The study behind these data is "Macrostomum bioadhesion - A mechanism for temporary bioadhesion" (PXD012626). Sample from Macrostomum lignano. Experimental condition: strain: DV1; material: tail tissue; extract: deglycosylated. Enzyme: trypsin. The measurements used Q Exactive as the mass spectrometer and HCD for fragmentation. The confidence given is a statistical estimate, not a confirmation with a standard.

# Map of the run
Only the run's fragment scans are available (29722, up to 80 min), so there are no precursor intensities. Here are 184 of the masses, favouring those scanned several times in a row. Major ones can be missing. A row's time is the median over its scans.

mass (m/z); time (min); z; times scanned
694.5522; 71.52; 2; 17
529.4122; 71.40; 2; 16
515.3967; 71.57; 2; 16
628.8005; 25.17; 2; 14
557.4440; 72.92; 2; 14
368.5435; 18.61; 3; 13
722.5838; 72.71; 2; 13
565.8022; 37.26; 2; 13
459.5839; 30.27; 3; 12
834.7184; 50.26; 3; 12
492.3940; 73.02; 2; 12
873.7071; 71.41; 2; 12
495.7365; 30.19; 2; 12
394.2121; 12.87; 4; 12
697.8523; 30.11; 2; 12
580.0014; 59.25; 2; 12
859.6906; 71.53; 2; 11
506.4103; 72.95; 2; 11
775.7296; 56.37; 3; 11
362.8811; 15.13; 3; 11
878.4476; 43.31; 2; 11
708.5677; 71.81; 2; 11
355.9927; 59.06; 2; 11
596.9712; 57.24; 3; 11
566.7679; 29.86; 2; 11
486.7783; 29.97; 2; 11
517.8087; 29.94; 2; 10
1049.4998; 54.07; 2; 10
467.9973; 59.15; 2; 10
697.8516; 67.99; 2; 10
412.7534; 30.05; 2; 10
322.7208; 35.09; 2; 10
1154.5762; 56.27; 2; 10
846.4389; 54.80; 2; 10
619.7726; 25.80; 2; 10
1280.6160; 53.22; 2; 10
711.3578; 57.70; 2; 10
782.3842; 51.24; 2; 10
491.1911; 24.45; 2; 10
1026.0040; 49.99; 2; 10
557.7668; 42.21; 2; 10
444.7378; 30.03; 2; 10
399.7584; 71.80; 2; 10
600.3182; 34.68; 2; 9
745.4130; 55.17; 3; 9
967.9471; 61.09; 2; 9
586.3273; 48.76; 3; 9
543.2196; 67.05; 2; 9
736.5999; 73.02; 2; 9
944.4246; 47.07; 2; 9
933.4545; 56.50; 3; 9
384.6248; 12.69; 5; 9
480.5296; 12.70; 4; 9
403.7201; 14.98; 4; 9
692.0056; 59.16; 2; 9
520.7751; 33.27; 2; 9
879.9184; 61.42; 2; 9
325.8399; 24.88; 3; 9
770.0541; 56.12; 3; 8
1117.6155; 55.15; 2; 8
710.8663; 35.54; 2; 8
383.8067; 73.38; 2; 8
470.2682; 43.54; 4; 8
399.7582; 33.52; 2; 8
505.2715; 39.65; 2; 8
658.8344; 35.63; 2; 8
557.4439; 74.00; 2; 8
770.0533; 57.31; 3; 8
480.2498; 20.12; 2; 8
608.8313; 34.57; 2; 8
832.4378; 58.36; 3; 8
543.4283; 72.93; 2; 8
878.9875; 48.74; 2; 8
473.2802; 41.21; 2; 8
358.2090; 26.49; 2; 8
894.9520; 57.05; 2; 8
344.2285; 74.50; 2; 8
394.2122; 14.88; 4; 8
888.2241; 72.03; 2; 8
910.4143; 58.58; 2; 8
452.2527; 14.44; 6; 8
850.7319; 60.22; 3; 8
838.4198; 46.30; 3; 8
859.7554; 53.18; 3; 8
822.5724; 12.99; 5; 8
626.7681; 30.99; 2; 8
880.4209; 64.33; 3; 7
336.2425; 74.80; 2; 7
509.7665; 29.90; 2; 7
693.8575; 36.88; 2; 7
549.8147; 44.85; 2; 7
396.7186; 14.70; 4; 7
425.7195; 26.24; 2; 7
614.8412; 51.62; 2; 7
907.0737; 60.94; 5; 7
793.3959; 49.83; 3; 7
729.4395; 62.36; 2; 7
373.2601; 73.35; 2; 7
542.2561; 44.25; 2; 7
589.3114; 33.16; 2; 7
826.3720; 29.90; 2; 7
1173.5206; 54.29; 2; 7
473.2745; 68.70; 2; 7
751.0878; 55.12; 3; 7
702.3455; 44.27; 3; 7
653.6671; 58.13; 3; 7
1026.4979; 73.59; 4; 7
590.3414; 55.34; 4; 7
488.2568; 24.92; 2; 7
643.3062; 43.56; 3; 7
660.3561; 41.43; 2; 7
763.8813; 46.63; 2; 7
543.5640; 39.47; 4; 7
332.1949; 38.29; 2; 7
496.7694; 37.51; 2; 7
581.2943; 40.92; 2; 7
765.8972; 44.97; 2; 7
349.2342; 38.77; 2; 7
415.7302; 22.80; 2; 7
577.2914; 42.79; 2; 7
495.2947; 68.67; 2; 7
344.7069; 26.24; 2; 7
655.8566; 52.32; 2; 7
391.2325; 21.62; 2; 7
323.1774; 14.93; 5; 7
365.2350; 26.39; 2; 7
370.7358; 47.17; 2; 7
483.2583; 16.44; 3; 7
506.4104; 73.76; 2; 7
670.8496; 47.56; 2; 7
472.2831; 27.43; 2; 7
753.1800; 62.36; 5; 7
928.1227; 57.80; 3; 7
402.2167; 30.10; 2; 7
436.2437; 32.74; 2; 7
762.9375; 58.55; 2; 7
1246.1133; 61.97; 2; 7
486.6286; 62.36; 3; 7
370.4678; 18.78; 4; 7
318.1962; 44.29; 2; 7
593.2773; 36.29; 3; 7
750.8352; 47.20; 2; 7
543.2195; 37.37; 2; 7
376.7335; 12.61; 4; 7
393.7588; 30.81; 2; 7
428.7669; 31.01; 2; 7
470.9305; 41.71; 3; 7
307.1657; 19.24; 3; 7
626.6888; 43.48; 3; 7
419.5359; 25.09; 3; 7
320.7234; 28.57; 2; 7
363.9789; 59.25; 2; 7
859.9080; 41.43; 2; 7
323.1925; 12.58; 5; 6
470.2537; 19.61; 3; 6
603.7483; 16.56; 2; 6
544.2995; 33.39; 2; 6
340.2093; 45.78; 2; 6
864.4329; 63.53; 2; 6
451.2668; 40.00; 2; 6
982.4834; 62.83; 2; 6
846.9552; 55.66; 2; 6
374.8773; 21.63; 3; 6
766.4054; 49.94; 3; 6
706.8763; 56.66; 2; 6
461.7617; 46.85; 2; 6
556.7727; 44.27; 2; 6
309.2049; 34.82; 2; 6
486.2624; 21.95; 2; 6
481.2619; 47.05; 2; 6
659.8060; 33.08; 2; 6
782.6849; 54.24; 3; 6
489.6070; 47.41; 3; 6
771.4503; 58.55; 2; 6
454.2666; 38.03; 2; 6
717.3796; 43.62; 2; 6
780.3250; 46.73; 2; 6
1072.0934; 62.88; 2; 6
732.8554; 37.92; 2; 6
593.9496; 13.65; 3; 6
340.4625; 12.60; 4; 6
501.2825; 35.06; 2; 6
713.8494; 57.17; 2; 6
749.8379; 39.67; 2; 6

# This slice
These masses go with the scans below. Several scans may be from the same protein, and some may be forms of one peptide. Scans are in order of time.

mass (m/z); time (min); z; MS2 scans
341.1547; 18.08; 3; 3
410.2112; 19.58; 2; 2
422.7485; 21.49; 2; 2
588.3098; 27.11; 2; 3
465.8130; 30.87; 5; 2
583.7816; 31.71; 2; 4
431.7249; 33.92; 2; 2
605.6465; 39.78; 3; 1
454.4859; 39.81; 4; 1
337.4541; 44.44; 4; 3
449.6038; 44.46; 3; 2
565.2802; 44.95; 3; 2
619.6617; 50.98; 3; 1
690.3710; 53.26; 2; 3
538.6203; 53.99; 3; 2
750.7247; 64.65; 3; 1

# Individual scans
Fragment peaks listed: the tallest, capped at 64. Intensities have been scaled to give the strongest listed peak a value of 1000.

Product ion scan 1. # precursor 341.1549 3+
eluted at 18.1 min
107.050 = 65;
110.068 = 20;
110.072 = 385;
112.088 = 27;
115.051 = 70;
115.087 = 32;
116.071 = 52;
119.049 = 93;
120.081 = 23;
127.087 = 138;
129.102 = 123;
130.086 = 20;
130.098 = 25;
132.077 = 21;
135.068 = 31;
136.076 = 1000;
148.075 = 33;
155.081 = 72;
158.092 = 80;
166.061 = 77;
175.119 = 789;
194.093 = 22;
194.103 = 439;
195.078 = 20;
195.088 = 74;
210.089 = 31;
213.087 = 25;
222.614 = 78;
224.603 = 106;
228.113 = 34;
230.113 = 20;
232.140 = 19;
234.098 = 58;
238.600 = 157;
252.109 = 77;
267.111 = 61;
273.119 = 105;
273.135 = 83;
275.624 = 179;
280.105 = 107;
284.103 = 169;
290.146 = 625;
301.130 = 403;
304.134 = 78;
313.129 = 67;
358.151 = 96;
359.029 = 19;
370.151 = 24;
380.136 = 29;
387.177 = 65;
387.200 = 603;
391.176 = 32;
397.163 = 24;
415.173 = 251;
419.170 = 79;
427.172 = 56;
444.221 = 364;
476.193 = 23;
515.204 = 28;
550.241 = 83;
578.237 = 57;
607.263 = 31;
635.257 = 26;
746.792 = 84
Peak annotations:
ion	m/z
y1	175.12
y2	290.15
y3	387.20
y3^2	194.10
y4	444.22
y4^2	222.61
b2	301.13
b3	358.15
b4	415.17
b5	578.24
b6	635.26
y1-NH3	158.09
y2-NH3	273.12
b4-H2O	397.16
a2	273.14
a4	387.18
a5	550.24
a6	607.26
internal-GG	115.05
internal-GP-CO	127.09
internal-GP	155.08
internal-HG	195.09
internal-PD	213.09
internal-HGG	252.11
imm(H)	110.07
imm(R-NH3)	112.09
imm(Y)	136.08
Peptide call: YHGGYGPDR (0.99)
Protein: Arginine kinase (A0A1I8IA01)

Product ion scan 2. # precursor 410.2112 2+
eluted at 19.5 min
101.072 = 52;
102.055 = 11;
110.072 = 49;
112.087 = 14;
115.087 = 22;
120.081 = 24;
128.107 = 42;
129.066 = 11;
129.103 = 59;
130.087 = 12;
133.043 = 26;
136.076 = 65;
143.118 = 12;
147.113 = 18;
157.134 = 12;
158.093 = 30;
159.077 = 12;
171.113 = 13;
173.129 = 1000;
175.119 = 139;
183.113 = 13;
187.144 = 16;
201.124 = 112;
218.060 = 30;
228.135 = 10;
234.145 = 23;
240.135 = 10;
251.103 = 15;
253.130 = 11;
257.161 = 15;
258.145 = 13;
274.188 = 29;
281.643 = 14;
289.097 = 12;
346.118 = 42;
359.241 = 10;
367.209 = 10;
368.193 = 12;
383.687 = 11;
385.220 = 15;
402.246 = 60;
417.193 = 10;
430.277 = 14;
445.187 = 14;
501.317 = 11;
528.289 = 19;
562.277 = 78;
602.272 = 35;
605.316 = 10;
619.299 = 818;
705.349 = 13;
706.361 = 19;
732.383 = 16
Peak annotations:
ion	m/z
y1	175.12
y2	274.19
y3	402.25
y4	562.28
y4^2	281.64
y5	619.30
y6	732.38
b2	201.12
b3	258.15
y1-NH3	158.09
y2-NH3	257.16
y3-NH3	385.22
y5-NH3	602.27
b2-H2O	183.11
b3-H2O	240.14
a2	173.13
internal-LG-CO	143.12
internal-LG	171.11
internal-GC(cam)	218.06
internal-QV	228.14
internal-C(cam)Q	289.10
internal-GC(cam)Q	346.12
internal-GC(cam)QV	445.19
imm(Q)	101.07
imm(R-NH3)	112.09
imm(C(cam))	133.04
Peptide call: SLGC(cam)QVR (0.99)
Protein: Arginine kinase (A0A1I8IA01)

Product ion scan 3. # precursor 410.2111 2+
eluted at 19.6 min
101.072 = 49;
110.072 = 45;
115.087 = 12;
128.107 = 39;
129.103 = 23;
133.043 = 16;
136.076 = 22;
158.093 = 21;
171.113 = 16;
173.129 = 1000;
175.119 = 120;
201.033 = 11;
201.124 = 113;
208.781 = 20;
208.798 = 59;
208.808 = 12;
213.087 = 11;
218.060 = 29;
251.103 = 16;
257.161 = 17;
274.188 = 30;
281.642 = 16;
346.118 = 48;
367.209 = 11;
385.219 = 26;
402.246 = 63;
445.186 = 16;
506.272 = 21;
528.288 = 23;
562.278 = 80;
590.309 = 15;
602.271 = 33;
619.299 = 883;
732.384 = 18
The same precursor as scan 2 and at about the same time. Shared peaks include that scan's b2, y1, y2, y3, y4, y4^2, y5 and y6.
Peak annotations:
ion	m/z
y1	175.12
y2	274.19
y3	402.25
y4	562.28
y4^2	281.64
y5	619.30
y6	732.38
b2	201.12
y1-NH3	158.09
y2-NH3	257.16
y3-NH3	385.22
y5-NH3	602.27
a2	173.13
internal-LG	171.11
internal-GC(cam)	218.06
internal-GC(cam)Q	346.12
internal-GC(cam)QV	445.19
imm(Q)	101.07
imm(C(cam))	133.04
Peptide call: SLGC(cam)QVR (0.99)
Protein: Arginine kinase (A0A1I8IA01)

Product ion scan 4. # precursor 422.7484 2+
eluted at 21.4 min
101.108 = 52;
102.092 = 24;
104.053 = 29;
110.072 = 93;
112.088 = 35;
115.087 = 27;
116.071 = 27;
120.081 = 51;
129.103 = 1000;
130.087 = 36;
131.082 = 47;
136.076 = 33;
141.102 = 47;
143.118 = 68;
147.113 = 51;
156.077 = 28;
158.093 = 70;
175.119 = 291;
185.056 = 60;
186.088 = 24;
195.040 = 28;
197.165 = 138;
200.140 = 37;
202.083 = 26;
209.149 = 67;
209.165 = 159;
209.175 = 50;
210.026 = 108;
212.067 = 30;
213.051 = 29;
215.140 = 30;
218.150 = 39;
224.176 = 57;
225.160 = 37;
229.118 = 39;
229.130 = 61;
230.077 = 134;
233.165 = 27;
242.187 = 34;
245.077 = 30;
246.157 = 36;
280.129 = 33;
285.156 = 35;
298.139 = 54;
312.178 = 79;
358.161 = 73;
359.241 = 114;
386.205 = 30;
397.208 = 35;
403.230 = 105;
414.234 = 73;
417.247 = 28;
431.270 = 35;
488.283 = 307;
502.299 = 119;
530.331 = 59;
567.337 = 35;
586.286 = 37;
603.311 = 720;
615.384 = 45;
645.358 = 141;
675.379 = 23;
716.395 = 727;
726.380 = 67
Peak annotations:
ion	m/z
y1	175.12
y2	246.16
y3	359.24
y4	488.28
y5	603.31
y6	716.40
b2	242.19
y1-NH3	158.09
y2-NH3	229.13
y5-NH3	586.29
b2-H2O	224.18
b2-NH3	225.16
a1	101.11
prec-NH3^2	414.23
internal-LD	229.12
internal-DE	245.08
internal-LDE	358.16
imm(R-NH3)	112.09
Peptide call: KLDELAR (0.99)
Protein: Arginine kinase (A0A1I8IA01)

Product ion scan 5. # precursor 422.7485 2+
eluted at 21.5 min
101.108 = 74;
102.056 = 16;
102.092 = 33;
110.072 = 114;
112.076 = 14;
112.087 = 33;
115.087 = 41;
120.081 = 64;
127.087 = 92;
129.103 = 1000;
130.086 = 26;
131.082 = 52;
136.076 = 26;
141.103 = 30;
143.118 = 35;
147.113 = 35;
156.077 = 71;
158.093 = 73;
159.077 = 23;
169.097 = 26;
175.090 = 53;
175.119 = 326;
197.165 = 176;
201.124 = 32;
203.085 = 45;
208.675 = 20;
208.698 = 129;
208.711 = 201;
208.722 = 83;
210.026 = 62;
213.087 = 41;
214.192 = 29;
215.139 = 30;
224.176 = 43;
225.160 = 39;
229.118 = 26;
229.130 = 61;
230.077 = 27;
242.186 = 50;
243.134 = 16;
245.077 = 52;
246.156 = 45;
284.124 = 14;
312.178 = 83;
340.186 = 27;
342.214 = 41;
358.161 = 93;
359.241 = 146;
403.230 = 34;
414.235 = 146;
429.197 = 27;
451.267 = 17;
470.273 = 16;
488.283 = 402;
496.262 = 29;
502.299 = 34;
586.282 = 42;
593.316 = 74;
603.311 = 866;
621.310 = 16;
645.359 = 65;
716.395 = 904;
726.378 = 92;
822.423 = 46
Same precursor as scan 4 and at about the same time. The peaks in common include scan 4's b2, y1, y2, y3, y4, y5 and y6.
Peak annotations:
ion	m/z
y1	175.12
y2	246.16
y3	359.24
y4	488.28
y5	603.31
y6	716.40
b2	242.19
y1-NH3	158.09
y2-NH3	229.13
y3-NH3	342.21
y4-H2O	470.27
y5-NH3	586.28
b2-H2O	224.18
b2-NH3	225.16
b3-NH3	340.19
a1	101.11
a2	214.19
prec-NH3^2	414.24
internal-LD-CO	201.12
internal-EL-CO	215.14
internal-LD	229.12
internal-EL	243.13
internal-DE	245.08
internal-LDE	358.16
internal-DELA	429.20
imm(E)	102.06
imm(R-NH3)	112.09
Peptide call: KLDELAR (0.99)
Protein: Arginine kinase (A0A1I8IA01)

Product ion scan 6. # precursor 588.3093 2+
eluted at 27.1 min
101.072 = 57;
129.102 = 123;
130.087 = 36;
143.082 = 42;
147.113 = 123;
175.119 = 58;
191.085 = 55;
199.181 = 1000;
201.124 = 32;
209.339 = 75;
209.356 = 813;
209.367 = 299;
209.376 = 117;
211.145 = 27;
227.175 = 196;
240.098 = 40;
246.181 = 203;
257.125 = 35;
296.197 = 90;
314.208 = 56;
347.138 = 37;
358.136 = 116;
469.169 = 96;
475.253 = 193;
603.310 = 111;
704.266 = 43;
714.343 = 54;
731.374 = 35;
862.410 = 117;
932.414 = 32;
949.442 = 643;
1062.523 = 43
Peak annotations:
ion	m/z
y1	147.11
y2	246.18
y5	475.25
y6	603.31
y7	731.37
y8	862.41
y9	949.44
y10	1062.52
b2	227.18
b3	314.21
y1-H2O	129.10
y1-NH3	130.09
y7-NH3	714.34
y9-NH3	932.41
b3-H2O	296.20
a2	199.18
internal-IS	201.12
internal-QQ	257.13
internal-SMQ	347.14
internal-QGGD	358.14
imm(Q)	101.07
Peptide call: IISMQQGGDVK (0.99)
Protein: Arginine kinase (A0A1I8IA01)

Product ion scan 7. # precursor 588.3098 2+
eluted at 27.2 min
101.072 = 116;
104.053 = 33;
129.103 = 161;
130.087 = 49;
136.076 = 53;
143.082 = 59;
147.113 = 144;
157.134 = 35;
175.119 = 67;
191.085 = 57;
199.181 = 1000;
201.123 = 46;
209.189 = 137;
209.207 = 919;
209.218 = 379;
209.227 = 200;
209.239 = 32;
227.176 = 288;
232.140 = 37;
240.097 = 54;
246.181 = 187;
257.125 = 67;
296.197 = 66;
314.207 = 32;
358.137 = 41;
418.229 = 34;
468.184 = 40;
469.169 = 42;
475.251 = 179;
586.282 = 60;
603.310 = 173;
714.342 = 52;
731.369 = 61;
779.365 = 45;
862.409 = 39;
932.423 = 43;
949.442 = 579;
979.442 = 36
The same precursor as scan 6 and at about the same time. The peaks in common include that scan's b3, y1, y2, y5, y6, y7, y8 and y9.
Peak annotations:
ion	m/z
y1	147.11
y2	246.18
y4	418.23
y5	475.25
y6	603.31
y7	731.37
y8	862.41
y9	949.44
b2	227.18
b3	314.21
y1-H2O	129.10
y1-NH3	130.09
y6-NH3	586.28
y7-NH3	714.34
y9-NH3	932.42
b3-H2O	296.20
a2	199.18
internal-IS	201.12
internal-QQ	257.13
internal-QGGD	358.14
imm(Q)	101.07
imm(M)	104.05
Peptide call: IISMQQGGDVK (0.99)
Protein: Arginine kinase (A0A1I8IA01)

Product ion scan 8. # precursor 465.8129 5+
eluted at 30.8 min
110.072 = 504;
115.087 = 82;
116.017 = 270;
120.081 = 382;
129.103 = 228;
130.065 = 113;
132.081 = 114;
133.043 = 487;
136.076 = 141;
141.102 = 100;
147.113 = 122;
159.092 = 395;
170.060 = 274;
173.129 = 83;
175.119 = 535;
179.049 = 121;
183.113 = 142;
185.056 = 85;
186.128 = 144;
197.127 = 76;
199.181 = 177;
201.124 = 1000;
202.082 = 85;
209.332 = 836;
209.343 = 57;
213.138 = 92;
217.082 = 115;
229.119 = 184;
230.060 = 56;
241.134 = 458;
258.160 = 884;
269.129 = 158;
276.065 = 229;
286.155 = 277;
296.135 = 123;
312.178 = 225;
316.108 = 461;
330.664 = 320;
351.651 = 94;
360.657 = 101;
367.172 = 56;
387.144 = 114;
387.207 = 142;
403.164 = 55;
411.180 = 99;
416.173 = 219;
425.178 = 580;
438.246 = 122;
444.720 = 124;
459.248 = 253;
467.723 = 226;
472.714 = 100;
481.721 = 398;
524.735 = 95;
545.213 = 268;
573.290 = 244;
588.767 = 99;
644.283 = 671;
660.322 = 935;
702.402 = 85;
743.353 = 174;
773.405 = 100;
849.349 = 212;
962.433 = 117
Peak annotations:
ion	m/z
y1	175.12
y2	312.18
y3	459.25
y4	573.29
y5	660.32
y5^2	330.66
y6	773.41
y6^2	387.21
y7^2	444.72
y8^2	524.74
b3	296.14
b7^2	360.66
b8	849.35
b8^2	425.18
b9	962.43
b9^2	481.72
b11^2	588.77
b7-H2O^2	351.65
b8-H2O^2	416.17
b9-H2O^2	472.71
imm(H)	110.07
imm(F)	120.08
imm(C(cam))	133.04
Peptide call: GTHGEHTEIVDTC(cam)DISNFHR (0.99)
Protein: Arginine kinase (A0A1I8IA01)

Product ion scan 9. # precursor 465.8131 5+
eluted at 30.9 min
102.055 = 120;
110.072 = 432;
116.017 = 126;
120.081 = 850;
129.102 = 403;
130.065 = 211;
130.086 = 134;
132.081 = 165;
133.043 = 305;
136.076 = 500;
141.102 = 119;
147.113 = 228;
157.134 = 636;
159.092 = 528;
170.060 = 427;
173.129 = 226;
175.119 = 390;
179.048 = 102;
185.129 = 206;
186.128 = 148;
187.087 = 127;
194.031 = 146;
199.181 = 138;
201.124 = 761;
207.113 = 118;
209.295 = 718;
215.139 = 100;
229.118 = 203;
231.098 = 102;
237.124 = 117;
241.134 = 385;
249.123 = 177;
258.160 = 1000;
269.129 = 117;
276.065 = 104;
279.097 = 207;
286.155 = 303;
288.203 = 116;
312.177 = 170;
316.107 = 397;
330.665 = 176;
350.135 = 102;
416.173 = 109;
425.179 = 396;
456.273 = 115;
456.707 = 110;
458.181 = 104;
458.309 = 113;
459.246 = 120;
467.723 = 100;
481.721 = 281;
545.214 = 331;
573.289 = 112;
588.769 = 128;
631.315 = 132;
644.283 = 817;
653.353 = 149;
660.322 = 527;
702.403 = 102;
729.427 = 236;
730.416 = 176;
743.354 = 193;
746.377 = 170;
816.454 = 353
Same precursor as scan 8 and at about the same time. The peaks in common include that scan's b9^2, b11^2, y1, y2, y3, y4, y5 and y5^2.
Peak annotations:
ion	m/z
y1	175.12
y2	312.18
y3	459.25
y4	573.29
y5	660.32
y5^2	330.67
b8^2	425.18
b9^2	481.72
b11^2	588.77
b8-H2O^2	416.17
imm(E)	102.06
imm(H)	110.07
imm(F)	120.08
imm(C(cam))	133.04
Peptide call: GTHGEHTEIVDTC(cam)DISNFHR (0.90)
Protein: Arginine kinase (A0A1I8IA01)

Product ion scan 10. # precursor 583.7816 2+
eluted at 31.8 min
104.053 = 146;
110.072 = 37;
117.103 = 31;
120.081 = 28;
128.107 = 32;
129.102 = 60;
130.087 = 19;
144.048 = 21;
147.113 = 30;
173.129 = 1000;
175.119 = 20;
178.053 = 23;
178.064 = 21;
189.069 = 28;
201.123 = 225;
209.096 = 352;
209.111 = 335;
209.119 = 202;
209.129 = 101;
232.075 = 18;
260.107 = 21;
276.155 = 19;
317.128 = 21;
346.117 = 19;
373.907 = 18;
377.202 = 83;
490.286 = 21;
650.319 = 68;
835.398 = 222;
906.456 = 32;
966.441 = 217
Peak annotations:
ion	m/z
y1	147.11
y2	276.16
y3	377.20
y4	490.29
y5	650.32
y7	835.40
y8	966.44
b2	201.12
y1-H2O	129.10
y1-NH3	130.09
a2	173.13
internal-MG	189.07
internal-MGQ	317.13
internal-GQC(cam)	346.12
imm(M)	104.05
Peptide call: SIMGQC(cam)LTEK (0.99)
Protein: Arginine kinase (A0A1I8IA01)

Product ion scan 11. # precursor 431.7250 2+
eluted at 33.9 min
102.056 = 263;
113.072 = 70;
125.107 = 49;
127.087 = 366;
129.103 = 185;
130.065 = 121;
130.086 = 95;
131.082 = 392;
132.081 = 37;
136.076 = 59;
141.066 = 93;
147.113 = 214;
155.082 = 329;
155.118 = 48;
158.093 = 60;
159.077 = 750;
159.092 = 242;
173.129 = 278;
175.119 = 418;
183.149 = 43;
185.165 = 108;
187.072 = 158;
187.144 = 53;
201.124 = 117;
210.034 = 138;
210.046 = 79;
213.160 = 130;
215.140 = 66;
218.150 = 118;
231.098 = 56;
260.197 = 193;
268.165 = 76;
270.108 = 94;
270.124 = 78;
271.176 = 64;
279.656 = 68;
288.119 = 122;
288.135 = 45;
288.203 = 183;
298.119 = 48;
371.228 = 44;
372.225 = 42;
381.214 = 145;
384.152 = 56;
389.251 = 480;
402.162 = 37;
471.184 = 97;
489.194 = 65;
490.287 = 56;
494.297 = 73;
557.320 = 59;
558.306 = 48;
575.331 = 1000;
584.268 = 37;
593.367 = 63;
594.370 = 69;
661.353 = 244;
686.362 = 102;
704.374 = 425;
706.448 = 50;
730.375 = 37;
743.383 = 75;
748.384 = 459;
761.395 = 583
Peak annotations:
ion	m/z
y1	175.12
y2	288.20
y3	389.25
y4	575.33
y5	704.37
y6	761.40
b2	159.08
b3	288.12
y1-NH3	158.09
y2-NH3	271.18
y3-NH3	372.23
y4-H2O	557.32
y4-NH3	558.31
y4-NH3^2	279.66
y5-H2O	686.36
y6-H2O	743.38
b2-H2O	141.07
b3-H2O	270.11
a2	131.08
internal-GE	187.07
internal-TL-CO	187.14
internal-TL	215.14
internal-WT-H2O	270.12
internal-WT	288.14
imm(E)	102.06
imm(W)	159.09
Peptide call: TGEWTLR (0.99)
Protein: Arginine kinase (A0A1I8IA01)
Further peaks fit a co-eluting peptide: GPLVIYAK, 2+, precursor 430.77. Ions: y1 147.11, b2 155.08, y2 218.15, b3 268.17, y3 381.21, y4 494.30, y5 593.37, y6 706.45

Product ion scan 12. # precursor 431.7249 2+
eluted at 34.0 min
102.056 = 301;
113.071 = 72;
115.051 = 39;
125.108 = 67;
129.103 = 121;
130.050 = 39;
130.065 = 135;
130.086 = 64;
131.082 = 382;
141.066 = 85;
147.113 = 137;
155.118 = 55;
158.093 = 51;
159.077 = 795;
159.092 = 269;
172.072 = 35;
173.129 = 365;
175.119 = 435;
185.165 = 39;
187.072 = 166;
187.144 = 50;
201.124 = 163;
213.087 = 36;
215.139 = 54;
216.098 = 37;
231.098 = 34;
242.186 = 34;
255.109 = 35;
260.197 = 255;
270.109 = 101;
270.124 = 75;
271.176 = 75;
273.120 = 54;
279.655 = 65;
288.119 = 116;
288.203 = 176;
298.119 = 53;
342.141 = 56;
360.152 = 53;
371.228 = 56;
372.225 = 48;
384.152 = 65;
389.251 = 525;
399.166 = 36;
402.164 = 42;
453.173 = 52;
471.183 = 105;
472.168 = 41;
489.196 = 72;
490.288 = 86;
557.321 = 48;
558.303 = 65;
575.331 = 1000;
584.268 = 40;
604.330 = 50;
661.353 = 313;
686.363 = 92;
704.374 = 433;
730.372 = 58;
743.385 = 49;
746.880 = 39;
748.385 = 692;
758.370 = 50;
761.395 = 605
The same precursor as scan 11 and at about the same time. Recurring here: scan 11's b2, b3, y1, y2, y3, y4, y5 and y6.
Peak annotations:
ion	m/z
y1	175.12
y2	288.20
y3	389.25
y4	575.33
y5	704.37
y6	761.40
b2	159.08
b3	288.12
y1-NH3	158.09
y2-NH3	271.18
y3-NH3	372.23
y4-H2O	557.32
y4-NH3	558.30
y4-NH3^2	279.66
y5-H2O	686.36
y6-H2O	743.39
b2-H2O	141.07
b3-H2O	270.11
a2	131.08
internal-GE	187.07
internal-TL-CO	187.14
internal-TL	215.14
imm(E)	102.06
imm(W)	159.09
Peptide call: TGEWTLR (0.99)
Protein: Arginine kinase (A0A1I8IA01)

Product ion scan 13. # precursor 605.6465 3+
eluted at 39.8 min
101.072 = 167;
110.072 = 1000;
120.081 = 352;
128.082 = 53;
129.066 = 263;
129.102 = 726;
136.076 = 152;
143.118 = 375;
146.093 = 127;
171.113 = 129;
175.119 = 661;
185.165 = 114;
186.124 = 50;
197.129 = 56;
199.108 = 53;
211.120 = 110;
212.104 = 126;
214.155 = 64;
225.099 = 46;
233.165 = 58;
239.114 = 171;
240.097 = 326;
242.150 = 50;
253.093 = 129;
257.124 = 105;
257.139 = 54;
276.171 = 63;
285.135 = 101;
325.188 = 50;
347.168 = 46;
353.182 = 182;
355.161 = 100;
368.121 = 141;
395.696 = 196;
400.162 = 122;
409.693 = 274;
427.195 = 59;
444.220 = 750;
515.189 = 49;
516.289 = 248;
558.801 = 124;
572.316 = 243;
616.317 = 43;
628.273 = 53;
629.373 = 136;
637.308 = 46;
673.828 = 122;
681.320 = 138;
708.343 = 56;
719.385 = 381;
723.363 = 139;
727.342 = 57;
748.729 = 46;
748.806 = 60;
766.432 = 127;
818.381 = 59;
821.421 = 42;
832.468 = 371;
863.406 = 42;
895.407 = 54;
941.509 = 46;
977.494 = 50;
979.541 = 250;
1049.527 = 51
Peak annotations:
ion	m/z
y1	175.12
y3	347.17
y4	444.22
y5	572.32
y6	719.39
y7	832.47
y8	979.54
y9^2	558.80
y10^2	616.32
y11^2	673.83
y12^2	723.36
b2	257.12
y4-NH3	427.20
b2-H2O	239.11
b2-NH3	240.10
b3-NH3	353.18
b6-H2O	681.32
b7-H2O	818.38
b7-H2O^2	409.69
a1	101.07
internal-QL-CO	214.16
internal-DH-CO	225.10
internal-QL	242.15
internal-DH	253.09
internal-HF-CO	257.14
internal-FK	276.17
internal-HF	285.14
internal-DDH	368.12
internal-DHF	400.16
internal-DDHF	515.19
imm(H)	110.07
imm(F)	120.08
Peptide call: QQLVDDHFLFKPGDR (0.99)
Protein: Arginine kinase (A0A1I8IA01)
Further peaks fit a co-eluting peptide: GLDADHLVIDHIQVNR, 3+, precursor 605.66. Ions: b2 171.11, y4 516.29, y5 629.37, y6 766.43, b8 821.42, b10 1049.53

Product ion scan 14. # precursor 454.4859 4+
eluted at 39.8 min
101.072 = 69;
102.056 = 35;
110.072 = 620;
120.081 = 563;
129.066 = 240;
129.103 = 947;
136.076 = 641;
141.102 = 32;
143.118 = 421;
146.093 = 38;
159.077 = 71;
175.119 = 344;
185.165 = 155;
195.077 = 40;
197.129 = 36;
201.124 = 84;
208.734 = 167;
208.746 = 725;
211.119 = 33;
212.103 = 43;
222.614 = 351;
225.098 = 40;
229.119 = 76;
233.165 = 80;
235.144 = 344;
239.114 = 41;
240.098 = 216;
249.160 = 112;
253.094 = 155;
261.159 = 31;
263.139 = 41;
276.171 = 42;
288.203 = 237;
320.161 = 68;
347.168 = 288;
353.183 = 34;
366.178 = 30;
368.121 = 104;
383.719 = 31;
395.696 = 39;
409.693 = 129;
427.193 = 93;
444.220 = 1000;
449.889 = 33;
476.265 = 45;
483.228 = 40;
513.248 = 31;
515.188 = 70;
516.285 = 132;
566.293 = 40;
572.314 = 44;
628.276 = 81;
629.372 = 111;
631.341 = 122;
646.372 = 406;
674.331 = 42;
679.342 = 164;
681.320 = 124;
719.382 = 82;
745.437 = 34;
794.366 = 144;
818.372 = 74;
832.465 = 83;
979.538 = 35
Same neutral mass as scan 13, in a different charge state and at about the same time. Shared peaks include that scan's y1, y3, y4, y5, y6, y7 and y8.
Peak annotations:
ion	m/z
y1	175.12
y3	347.17
y4	444.22
y4^2	222.61
y5	572.31
y6	719.38
y7	832.47
y8	979.54
y4-NH3	427.19
b2-H2O	239.11
b2-NH3	240.10
b3-NH3	353.18
b5-H2O	566.29
b6-H2O	681.32
b7-H2O	818.37
b7-H2O^2	409.69
b8-H2O^2	483.23
a1	101.07
internal-DDH	368.12
internal-DHFL	513.25
internal-DDHF	515.19
imm(H)	110.07
imm(F)	120.08
Peptide call: QQLVDDHFLFKPGDR (0.99)
Protein: Arginine kinase (A0A1I8IA01)

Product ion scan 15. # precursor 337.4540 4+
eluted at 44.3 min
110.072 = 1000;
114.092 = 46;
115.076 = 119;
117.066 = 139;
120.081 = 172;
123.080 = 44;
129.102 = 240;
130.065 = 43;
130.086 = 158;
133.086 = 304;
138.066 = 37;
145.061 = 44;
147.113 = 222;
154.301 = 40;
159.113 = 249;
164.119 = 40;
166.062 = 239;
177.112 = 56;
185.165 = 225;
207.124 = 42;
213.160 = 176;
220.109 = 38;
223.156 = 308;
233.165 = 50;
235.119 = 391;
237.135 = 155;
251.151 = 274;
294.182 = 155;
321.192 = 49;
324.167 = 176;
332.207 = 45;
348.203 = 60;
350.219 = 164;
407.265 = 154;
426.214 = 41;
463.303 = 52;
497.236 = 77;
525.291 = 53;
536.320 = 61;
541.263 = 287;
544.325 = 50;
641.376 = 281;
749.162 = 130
Peak annotations:
ion	m/z
y1	147.11
y2	294.18
y3	407.27
y4	544.33
y5	641.38
y5^2	321.19
b2	145.06
y1-H2O	129.10
y1-NH3	130.09
a2	117.07
internal-SVH	324.17
internal-LPH	348.20
internal-VHI	350.22
internal-HIVL	463.30
imm(H)	110.07
imm(F)	120.08
Peptide call: GSVHIVLPHLFK (0.99)
Protein: Arginine kinase (A0A1I8IA01)

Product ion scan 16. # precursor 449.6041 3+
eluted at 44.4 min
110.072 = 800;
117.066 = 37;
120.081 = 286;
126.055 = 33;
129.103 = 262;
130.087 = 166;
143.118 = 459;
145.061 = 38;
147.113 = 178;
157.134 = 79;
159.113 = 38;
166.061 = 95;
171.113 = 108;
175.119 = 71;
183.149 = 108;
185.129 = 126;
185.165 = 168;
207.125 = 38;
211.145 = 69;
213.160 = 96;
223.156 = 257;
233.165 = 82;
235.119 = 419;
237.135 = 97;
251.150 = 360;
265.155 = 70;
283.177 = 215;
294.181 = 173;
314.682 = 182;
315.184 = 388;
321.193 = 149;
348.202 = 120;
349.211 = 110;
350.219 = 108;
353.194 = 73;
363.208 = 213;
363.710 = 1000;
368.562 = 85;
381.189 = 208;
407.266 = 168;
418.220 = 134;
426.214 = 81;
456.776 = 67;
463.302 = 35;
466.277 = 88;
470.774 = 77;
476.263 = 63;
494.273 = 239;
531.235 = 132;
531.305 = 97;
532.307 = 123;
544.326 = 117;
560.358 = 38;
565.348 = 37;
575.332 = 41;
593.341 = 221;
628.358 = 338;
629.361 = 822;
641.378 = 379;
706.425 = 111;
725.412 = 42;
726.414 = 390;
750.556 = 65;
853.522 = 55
Same neutral mass as scan 15, in a different charge state and at about the same time. Recurring here: scan 15's b2, y1, y2, y3, y4, y5 and y5^2.
Peak annotations:
ion	m/z
y1	147.11
y2	294.18
y3	407.27
y4	544.33
y5	641.38
y5^2	321.19
y7	853.52
y9^3	368.56
b2	145.06
b4	381.19
b5	494.27
b6	593.34
b7	706.43
b9^2	470.77
y1-H2O	129.10
y1-NH3	130.09
b5-H2O	476.26
b6-H2O	575.33
a2	117.07
a4	353.19
a5	466.28
a6	565.35
internal-LPH	348.20
internal-VHI	350.22
internal-HIVL	463.30
imm(H)	110.07
imm(F)	120.08
Peptide call: GSVHIVLPHLFK (0.99)
Protein: Arginine kinase (A0A1I8IA01)

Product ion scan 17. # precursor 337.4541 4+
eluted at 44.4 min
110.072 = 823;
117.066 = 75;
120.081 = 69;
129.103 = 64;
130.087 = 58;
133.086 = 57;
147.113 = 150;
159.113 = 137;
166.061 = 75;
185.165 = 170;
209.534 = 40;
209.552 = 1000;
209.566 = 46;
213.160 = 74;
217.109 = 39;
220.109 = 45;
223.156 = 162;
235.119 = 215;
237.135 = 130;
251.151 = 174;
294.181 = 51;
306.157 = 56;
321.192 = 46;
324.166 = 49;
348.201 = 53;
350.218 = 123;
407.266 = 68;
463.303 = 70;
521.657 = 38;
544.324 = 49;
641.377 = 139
The same precursor as scan 15 and at about the same time. Shared peaks include that scan's y1, y2, y3, y4, y5 and y5^2.
Peak annotations:
ion	m/z
y1	147.11
y2	294.18
y3	407.27
y4	544.32
y5	641.38
y5^2	321.19
y1-H2O	129.10
y1-NH3	130.09
a2	117.07
internal-SVH-H2O	306.16
internal-SVH	324.17
internal-LPH	348.20
internal-VHI	350.22
internal-HIVL	463.30
imm(H)	110.07
imm(F)	120.08
Peptide call: GSVHIVLPHLFK (0.90)
Protein: Arginine kinase (A0A1I8IA01)

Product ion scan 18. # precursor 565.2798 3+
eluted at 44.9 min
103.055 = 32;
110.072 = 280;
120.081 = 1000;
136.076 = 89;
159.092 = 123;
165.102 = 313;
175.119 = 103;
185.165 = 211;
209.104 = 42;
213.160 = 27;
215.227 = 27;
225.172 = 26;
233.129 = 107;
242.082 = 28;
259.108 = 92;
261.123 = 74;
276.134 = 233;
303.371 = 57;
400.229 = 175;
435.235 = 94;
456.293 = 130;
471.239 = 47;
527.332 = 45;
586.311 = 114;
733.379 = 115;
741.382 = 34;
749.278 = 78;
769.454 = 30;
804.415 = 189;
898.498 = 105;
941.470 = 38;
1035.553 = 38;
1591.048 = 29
Peak annotations:
ion	m/z
y1	175.12
y4	400.23
y5	586.31
y6	733.38
y7	804.42
y8	941.47
y8^2	471.24
b2	276.13
b2-NH3	259.11
internal-HA	209.10
imm(H)	110.07
imm(F)	120.08
imm(Y)	136.08
imm(W)	159.09
Peptide call: FQVASGYHAFWPAGR (0.99)
Protein: Arginine kinase (A0A1I8IA01)
Further peaks fit a co-eluting peptide: VLPYWHEEIAPAIR, 3+, precursor 565.31. Ions: b2 213.16, y4 456.29, y5 527.33, y7 769.45, y8 898.50, y9 1035.55

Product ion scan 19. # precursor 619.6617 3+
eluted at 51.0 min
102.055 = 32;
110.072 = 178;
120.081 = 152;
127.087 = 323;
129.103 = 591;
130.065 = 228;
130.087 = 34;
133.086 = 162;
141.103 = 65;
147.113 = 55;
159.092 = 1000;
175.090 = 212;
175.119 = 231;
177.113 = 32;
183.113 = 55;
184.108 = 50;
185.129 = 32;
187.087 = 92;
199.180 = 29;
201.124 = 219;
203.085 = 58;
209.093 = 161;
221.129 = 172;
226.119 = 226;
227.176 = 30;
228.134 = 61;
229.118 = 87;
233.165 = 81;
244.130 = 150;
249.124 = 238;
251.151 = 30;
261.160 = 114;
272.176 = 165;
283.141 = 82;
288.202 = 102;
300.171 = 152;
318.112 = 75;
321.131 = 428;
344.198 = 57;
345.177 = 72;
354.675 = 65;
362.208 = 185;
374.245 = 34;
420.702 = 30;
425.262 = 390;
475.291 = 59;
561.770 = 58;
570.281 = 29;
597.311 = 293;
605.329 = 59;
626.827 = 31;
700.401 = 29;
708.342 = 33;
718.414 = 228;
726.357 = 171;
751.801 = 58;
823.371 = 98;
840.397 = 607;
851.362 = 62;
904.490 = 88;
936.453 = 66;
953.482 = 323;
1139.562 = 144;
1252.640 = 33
Peak annotations:
ion	m/z
y1	175.12
y2	288.20
y3	425.26
y5	597.31
y6	726.36
y7	840.40
y7^2	420.70
y8	953.48
y9	1139.56
y9^2	570.28
y10	1252.64
y10^2	626.83
b2	244.13
b3	345.18
b5	605.33
b6	718.41
b7	904.49
y6-H2O	708.34
y6-H2O^2	354.68
y7-NH3	823.37
y8-NH3	936.45
y9-NH3^2	561.77
b2-H2O	226.12
b6-H2O	700.40
internal-LL-CO	199.18
internal-TF-CO	221.13
internal-LL	227.18
internal-LN	228.13
internal-FL-CO	233.17
internal-TF	249.12
internal-HI	251.15
internal-FL	261.16
internal-LW-CO	272.18
internal-LW	300.17
internal-TFL-H2O	344.20
internal-TFL	362.21
internal-FLL	374.25
internal-TFLL	475.29
imm(E)	102.06
imm(H)	110.07
imm(F)	120.08
imm(W)	159.09
Peptide call: DKTFLLWLNEGDHIR (0.98)
Protein: Arginine kinase (A0A1I8IA01)

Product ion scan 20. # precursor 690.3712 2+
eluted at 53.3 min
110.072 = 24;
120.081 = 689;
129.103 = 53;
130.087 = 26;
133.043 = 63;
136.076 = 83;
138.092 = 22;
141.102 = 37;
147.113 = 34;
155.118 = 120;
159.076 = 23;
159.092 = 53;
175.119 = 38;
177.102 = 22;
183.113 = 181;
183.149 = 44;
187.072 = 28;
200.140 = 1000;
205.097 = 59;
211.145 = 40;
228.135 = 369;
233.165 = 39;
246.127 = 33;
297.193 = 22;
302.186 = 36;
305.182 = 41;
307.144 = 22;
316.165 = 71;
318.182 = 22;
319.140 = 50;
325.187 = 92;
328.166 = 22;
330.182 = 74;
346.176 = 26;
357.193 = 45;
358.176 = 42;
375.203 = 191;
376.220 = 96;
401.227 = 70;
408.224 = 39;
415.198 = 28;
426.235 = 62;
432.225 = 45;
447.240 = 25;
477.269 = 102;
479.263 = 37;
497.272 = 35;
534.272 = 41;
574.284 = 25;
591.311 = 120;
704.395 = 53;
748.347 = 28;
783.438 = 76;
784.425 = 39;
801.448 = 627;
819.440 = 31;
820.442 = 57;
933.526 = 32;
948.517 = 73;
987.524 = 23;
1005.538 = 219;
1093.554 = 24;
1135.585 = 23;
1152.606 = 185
Peak annotations:
ion	m/z
y1	147.11
y3	305.18
y4	376.22
y5	477.27
y6	591.31
y7	704.40
y8	801.45
y8^2	401.23
y9	948.52
y10	1005.54
y11	1152.61
b2	228.14
b3	375.20
b4	432.23
y1-H2O	129.10
y1-NH3	130.09
y6-NH3	574.28
y8-H2O	783.44
y8-NH3	784.43
y10-H2O	987.52
y11-NH3	1135.59
b3-H2O	357.19
b3-NH3	358.18
b4-NH3	415.20
a2	200.14
internal-GT	159.08
internal-FG-CO	177.10
internal-PL-CO	183.15
internal-FG	205.10
internal-PL	211.15
internal-LFG	318.18
internal-PLN	325.19
internal-PLNT	426.24
internal-PLNTA	497.27
imm(F)	120.08
Peptide call: NLFGFPLNTAGTK (0.99)
Protein: Arginine kinase (A0A1I8IA01)

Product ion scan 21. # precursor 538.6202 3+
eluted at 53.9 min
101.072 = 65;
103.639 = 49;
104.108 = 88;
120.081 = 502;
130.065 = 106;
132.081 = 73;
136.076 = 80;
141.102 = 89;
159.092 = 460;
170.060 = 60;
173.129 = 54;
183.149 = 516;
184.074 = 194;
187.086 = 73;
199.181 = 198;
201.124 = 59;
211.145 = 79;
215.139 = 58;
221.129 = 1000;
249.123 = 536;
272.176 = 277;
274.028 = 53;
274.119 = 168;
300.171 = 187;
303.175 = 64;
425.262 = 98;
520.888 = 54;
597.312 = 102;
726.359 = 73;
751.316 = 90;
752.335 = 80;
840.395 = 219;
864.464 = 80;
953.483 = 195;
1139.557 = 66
Against scan 19, this peptide measures about 243.12 Da lighter. Recurring here: that scan's y3, y5, y6, y7, y8 and y9.
Peak annotations:
ion	m/z
y3	425.26
y5	597.31
y6	726.36
y7	840.40
y8	953.48
y9	1139.56
b2	249.12
a2	221.13
internal-LW-CO	272.18
internal-LW	300.17
imm(F)	120.08
imm(W)	159.09
Peptide call: TFLLWLNEGDHIR (0.99)
Protein: Arginine kinase (A0A1I8IA01)

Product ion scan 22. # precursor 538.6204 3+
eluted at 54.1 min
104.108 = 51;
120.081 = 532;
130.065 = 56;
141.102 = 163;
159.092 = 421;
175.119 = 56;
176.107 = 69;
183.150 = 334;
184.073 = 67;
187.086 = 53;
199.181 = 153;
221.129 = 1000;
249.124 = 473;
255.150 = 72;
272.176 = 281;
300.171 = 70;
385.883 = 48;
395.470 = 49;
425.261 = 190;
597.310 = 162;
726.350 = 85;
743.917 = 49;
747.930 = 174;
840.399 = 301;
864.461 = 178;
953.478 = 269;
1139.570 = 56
Same precursor as scan 21 and at about the same time. Recurring here: scan 21's b2, y3, y5, y6, y7, y8 and y9.
Peak annotations:
ion	m/z
y1	175.12
y3	425.26
y5	597.31
y6	726.35
y7	840.40
y8	953.48
y9	1139.57
b2	249.12
a2	221.13
internal-LW-CO	272.18
internal-LW	300.17
imm(F)	120.08
imm(W)	159.09
Peptide call: TFLLWLNEGDHIR (0.99)
Protein: Arginine kinase (A0A1I8IA01)

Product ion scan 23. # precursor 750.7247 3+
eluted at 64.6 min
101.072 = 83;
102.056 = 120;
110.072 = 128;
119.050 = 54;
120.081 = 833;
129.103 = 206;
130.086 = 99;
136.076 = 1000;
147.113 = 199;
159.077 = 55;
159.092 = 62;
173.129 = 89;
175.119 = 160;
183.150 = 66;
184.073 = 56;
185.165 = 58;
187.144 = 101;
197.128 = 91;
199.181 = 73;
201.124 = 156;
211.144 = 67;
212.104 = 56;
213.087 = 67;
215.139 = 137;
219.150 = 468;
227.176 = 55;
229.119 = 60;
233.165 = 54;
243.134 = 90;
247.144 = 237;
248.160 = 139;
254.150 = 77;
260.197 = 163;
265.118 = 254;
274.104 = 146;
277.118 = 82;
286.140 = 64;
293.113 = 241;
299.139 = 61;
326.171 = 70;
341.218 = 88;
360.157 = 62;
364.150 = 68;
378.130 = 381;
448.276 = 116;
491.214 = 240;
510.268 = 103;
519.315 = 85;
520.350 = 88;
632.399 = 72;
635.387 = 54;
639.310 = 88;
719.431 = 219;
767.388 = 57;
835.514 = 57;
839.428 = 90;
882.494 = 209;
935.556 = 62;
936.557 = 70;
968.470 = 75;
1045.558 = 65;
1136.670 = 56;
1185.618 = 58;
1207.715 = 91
Peak annotations:
ion	m/z
y1	147.11
y2	248.16
y4	448.28
y5	519.32
y6	632.40
y7	719.43
y8	882.49
y9	1045.56
b2	247.14
y1-H2O	129.10
y1-NH3	130.09
y11-H2O	1185.62
a2	219.15
internal-TG	159.08
internal-SL-CO	173.13
internal-TL-CO	187.14
internal-TL-H2O	197.13
internal-SL	201.12
internal-TL	215.14
internal-DL	229.12
internal-TY	265.12
internal-TGD	274.10
internal-FE	277.12
internal-GDL	286.14
imm(E)	102.06
imm(F)	120.08
imm(Y)	136.08
Peptide call: VFETLTGDLAGTYYSLASLTK (0.90)
Protein: Arginine kinase (A0A1I8IA01)

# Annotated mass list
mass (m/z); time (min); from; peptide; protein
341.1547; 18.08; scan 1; YHGGYGPDR; Arginine kinase (A0A1I8IA01)
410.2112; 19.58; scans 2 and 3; SLGC(cam)QVR; Arginine kinase (A0A1I8IA01)
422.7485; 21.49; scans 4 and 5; KLDELAR; Arginine kinase (A0A1I8IA01)
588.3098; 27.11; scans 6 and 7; IISMQQGGDVK; Arginine kinase (A0A1I8IA01)
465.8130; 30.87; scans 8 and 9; GTHGEHTEIVDTC(cam)DISNFHR; Arginine kinase (A0A1I8IA01)
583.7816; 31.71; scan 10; SIMGQC(cam)LTEK; Arginine kinase (A0A1I8IA01)
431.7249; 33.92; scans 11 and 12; TGEWTLR; Arginine kinase (A0A1I8IA01)
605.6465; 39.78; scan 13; QQLVDDHFLFKPGDR; Arginine kinase (A0A1I8IA01)
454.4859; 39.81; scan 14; QQLVDDHFLFKPGDR; Arginine kinase (A0A1I8IA01)
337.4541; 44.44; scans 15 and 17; GSVHIVLPHLFK; Arginine kinase (A0A1I8IA01)
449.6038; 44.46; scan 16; GSVHIVLPHLFK; Arginine kinase (A0A1I8IA01)
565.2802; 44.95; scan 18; FQVASGYHAFWPAGR; Arginine kinase (A0A1I8IA01)
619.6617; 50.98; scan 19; DKTFLLWLNEGDHIR; Arginine kinase (A0A1I8IA01)
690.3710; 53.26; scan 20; NLFGFPLNTAGTK; Arginine kinase (A0A1I8IA01)
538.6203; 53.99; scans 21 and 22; TFLLWLNEGDHIR; Arginine kinase (A0A1I8IA01)
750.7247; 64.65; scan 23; VFETLTGDLAGTYYSLASLTK; Arginine kinase (A0A1I8IA01)

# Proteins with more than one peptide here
- Scans 1, 2, 3, 4, 5, 6, 7, 8, 9, 10, 11, 12, 13, 14, 15, 16, 17, 18, 19, 20, 21, 22 and 23: 14 peptides of Arginine kinase (A0A1I8IA01). These scans cover residues 51-60, 72-78, 116-124, 155-167, 180-200, 204-233, 240-265, 314-325 and 331-364 of its 390 residues.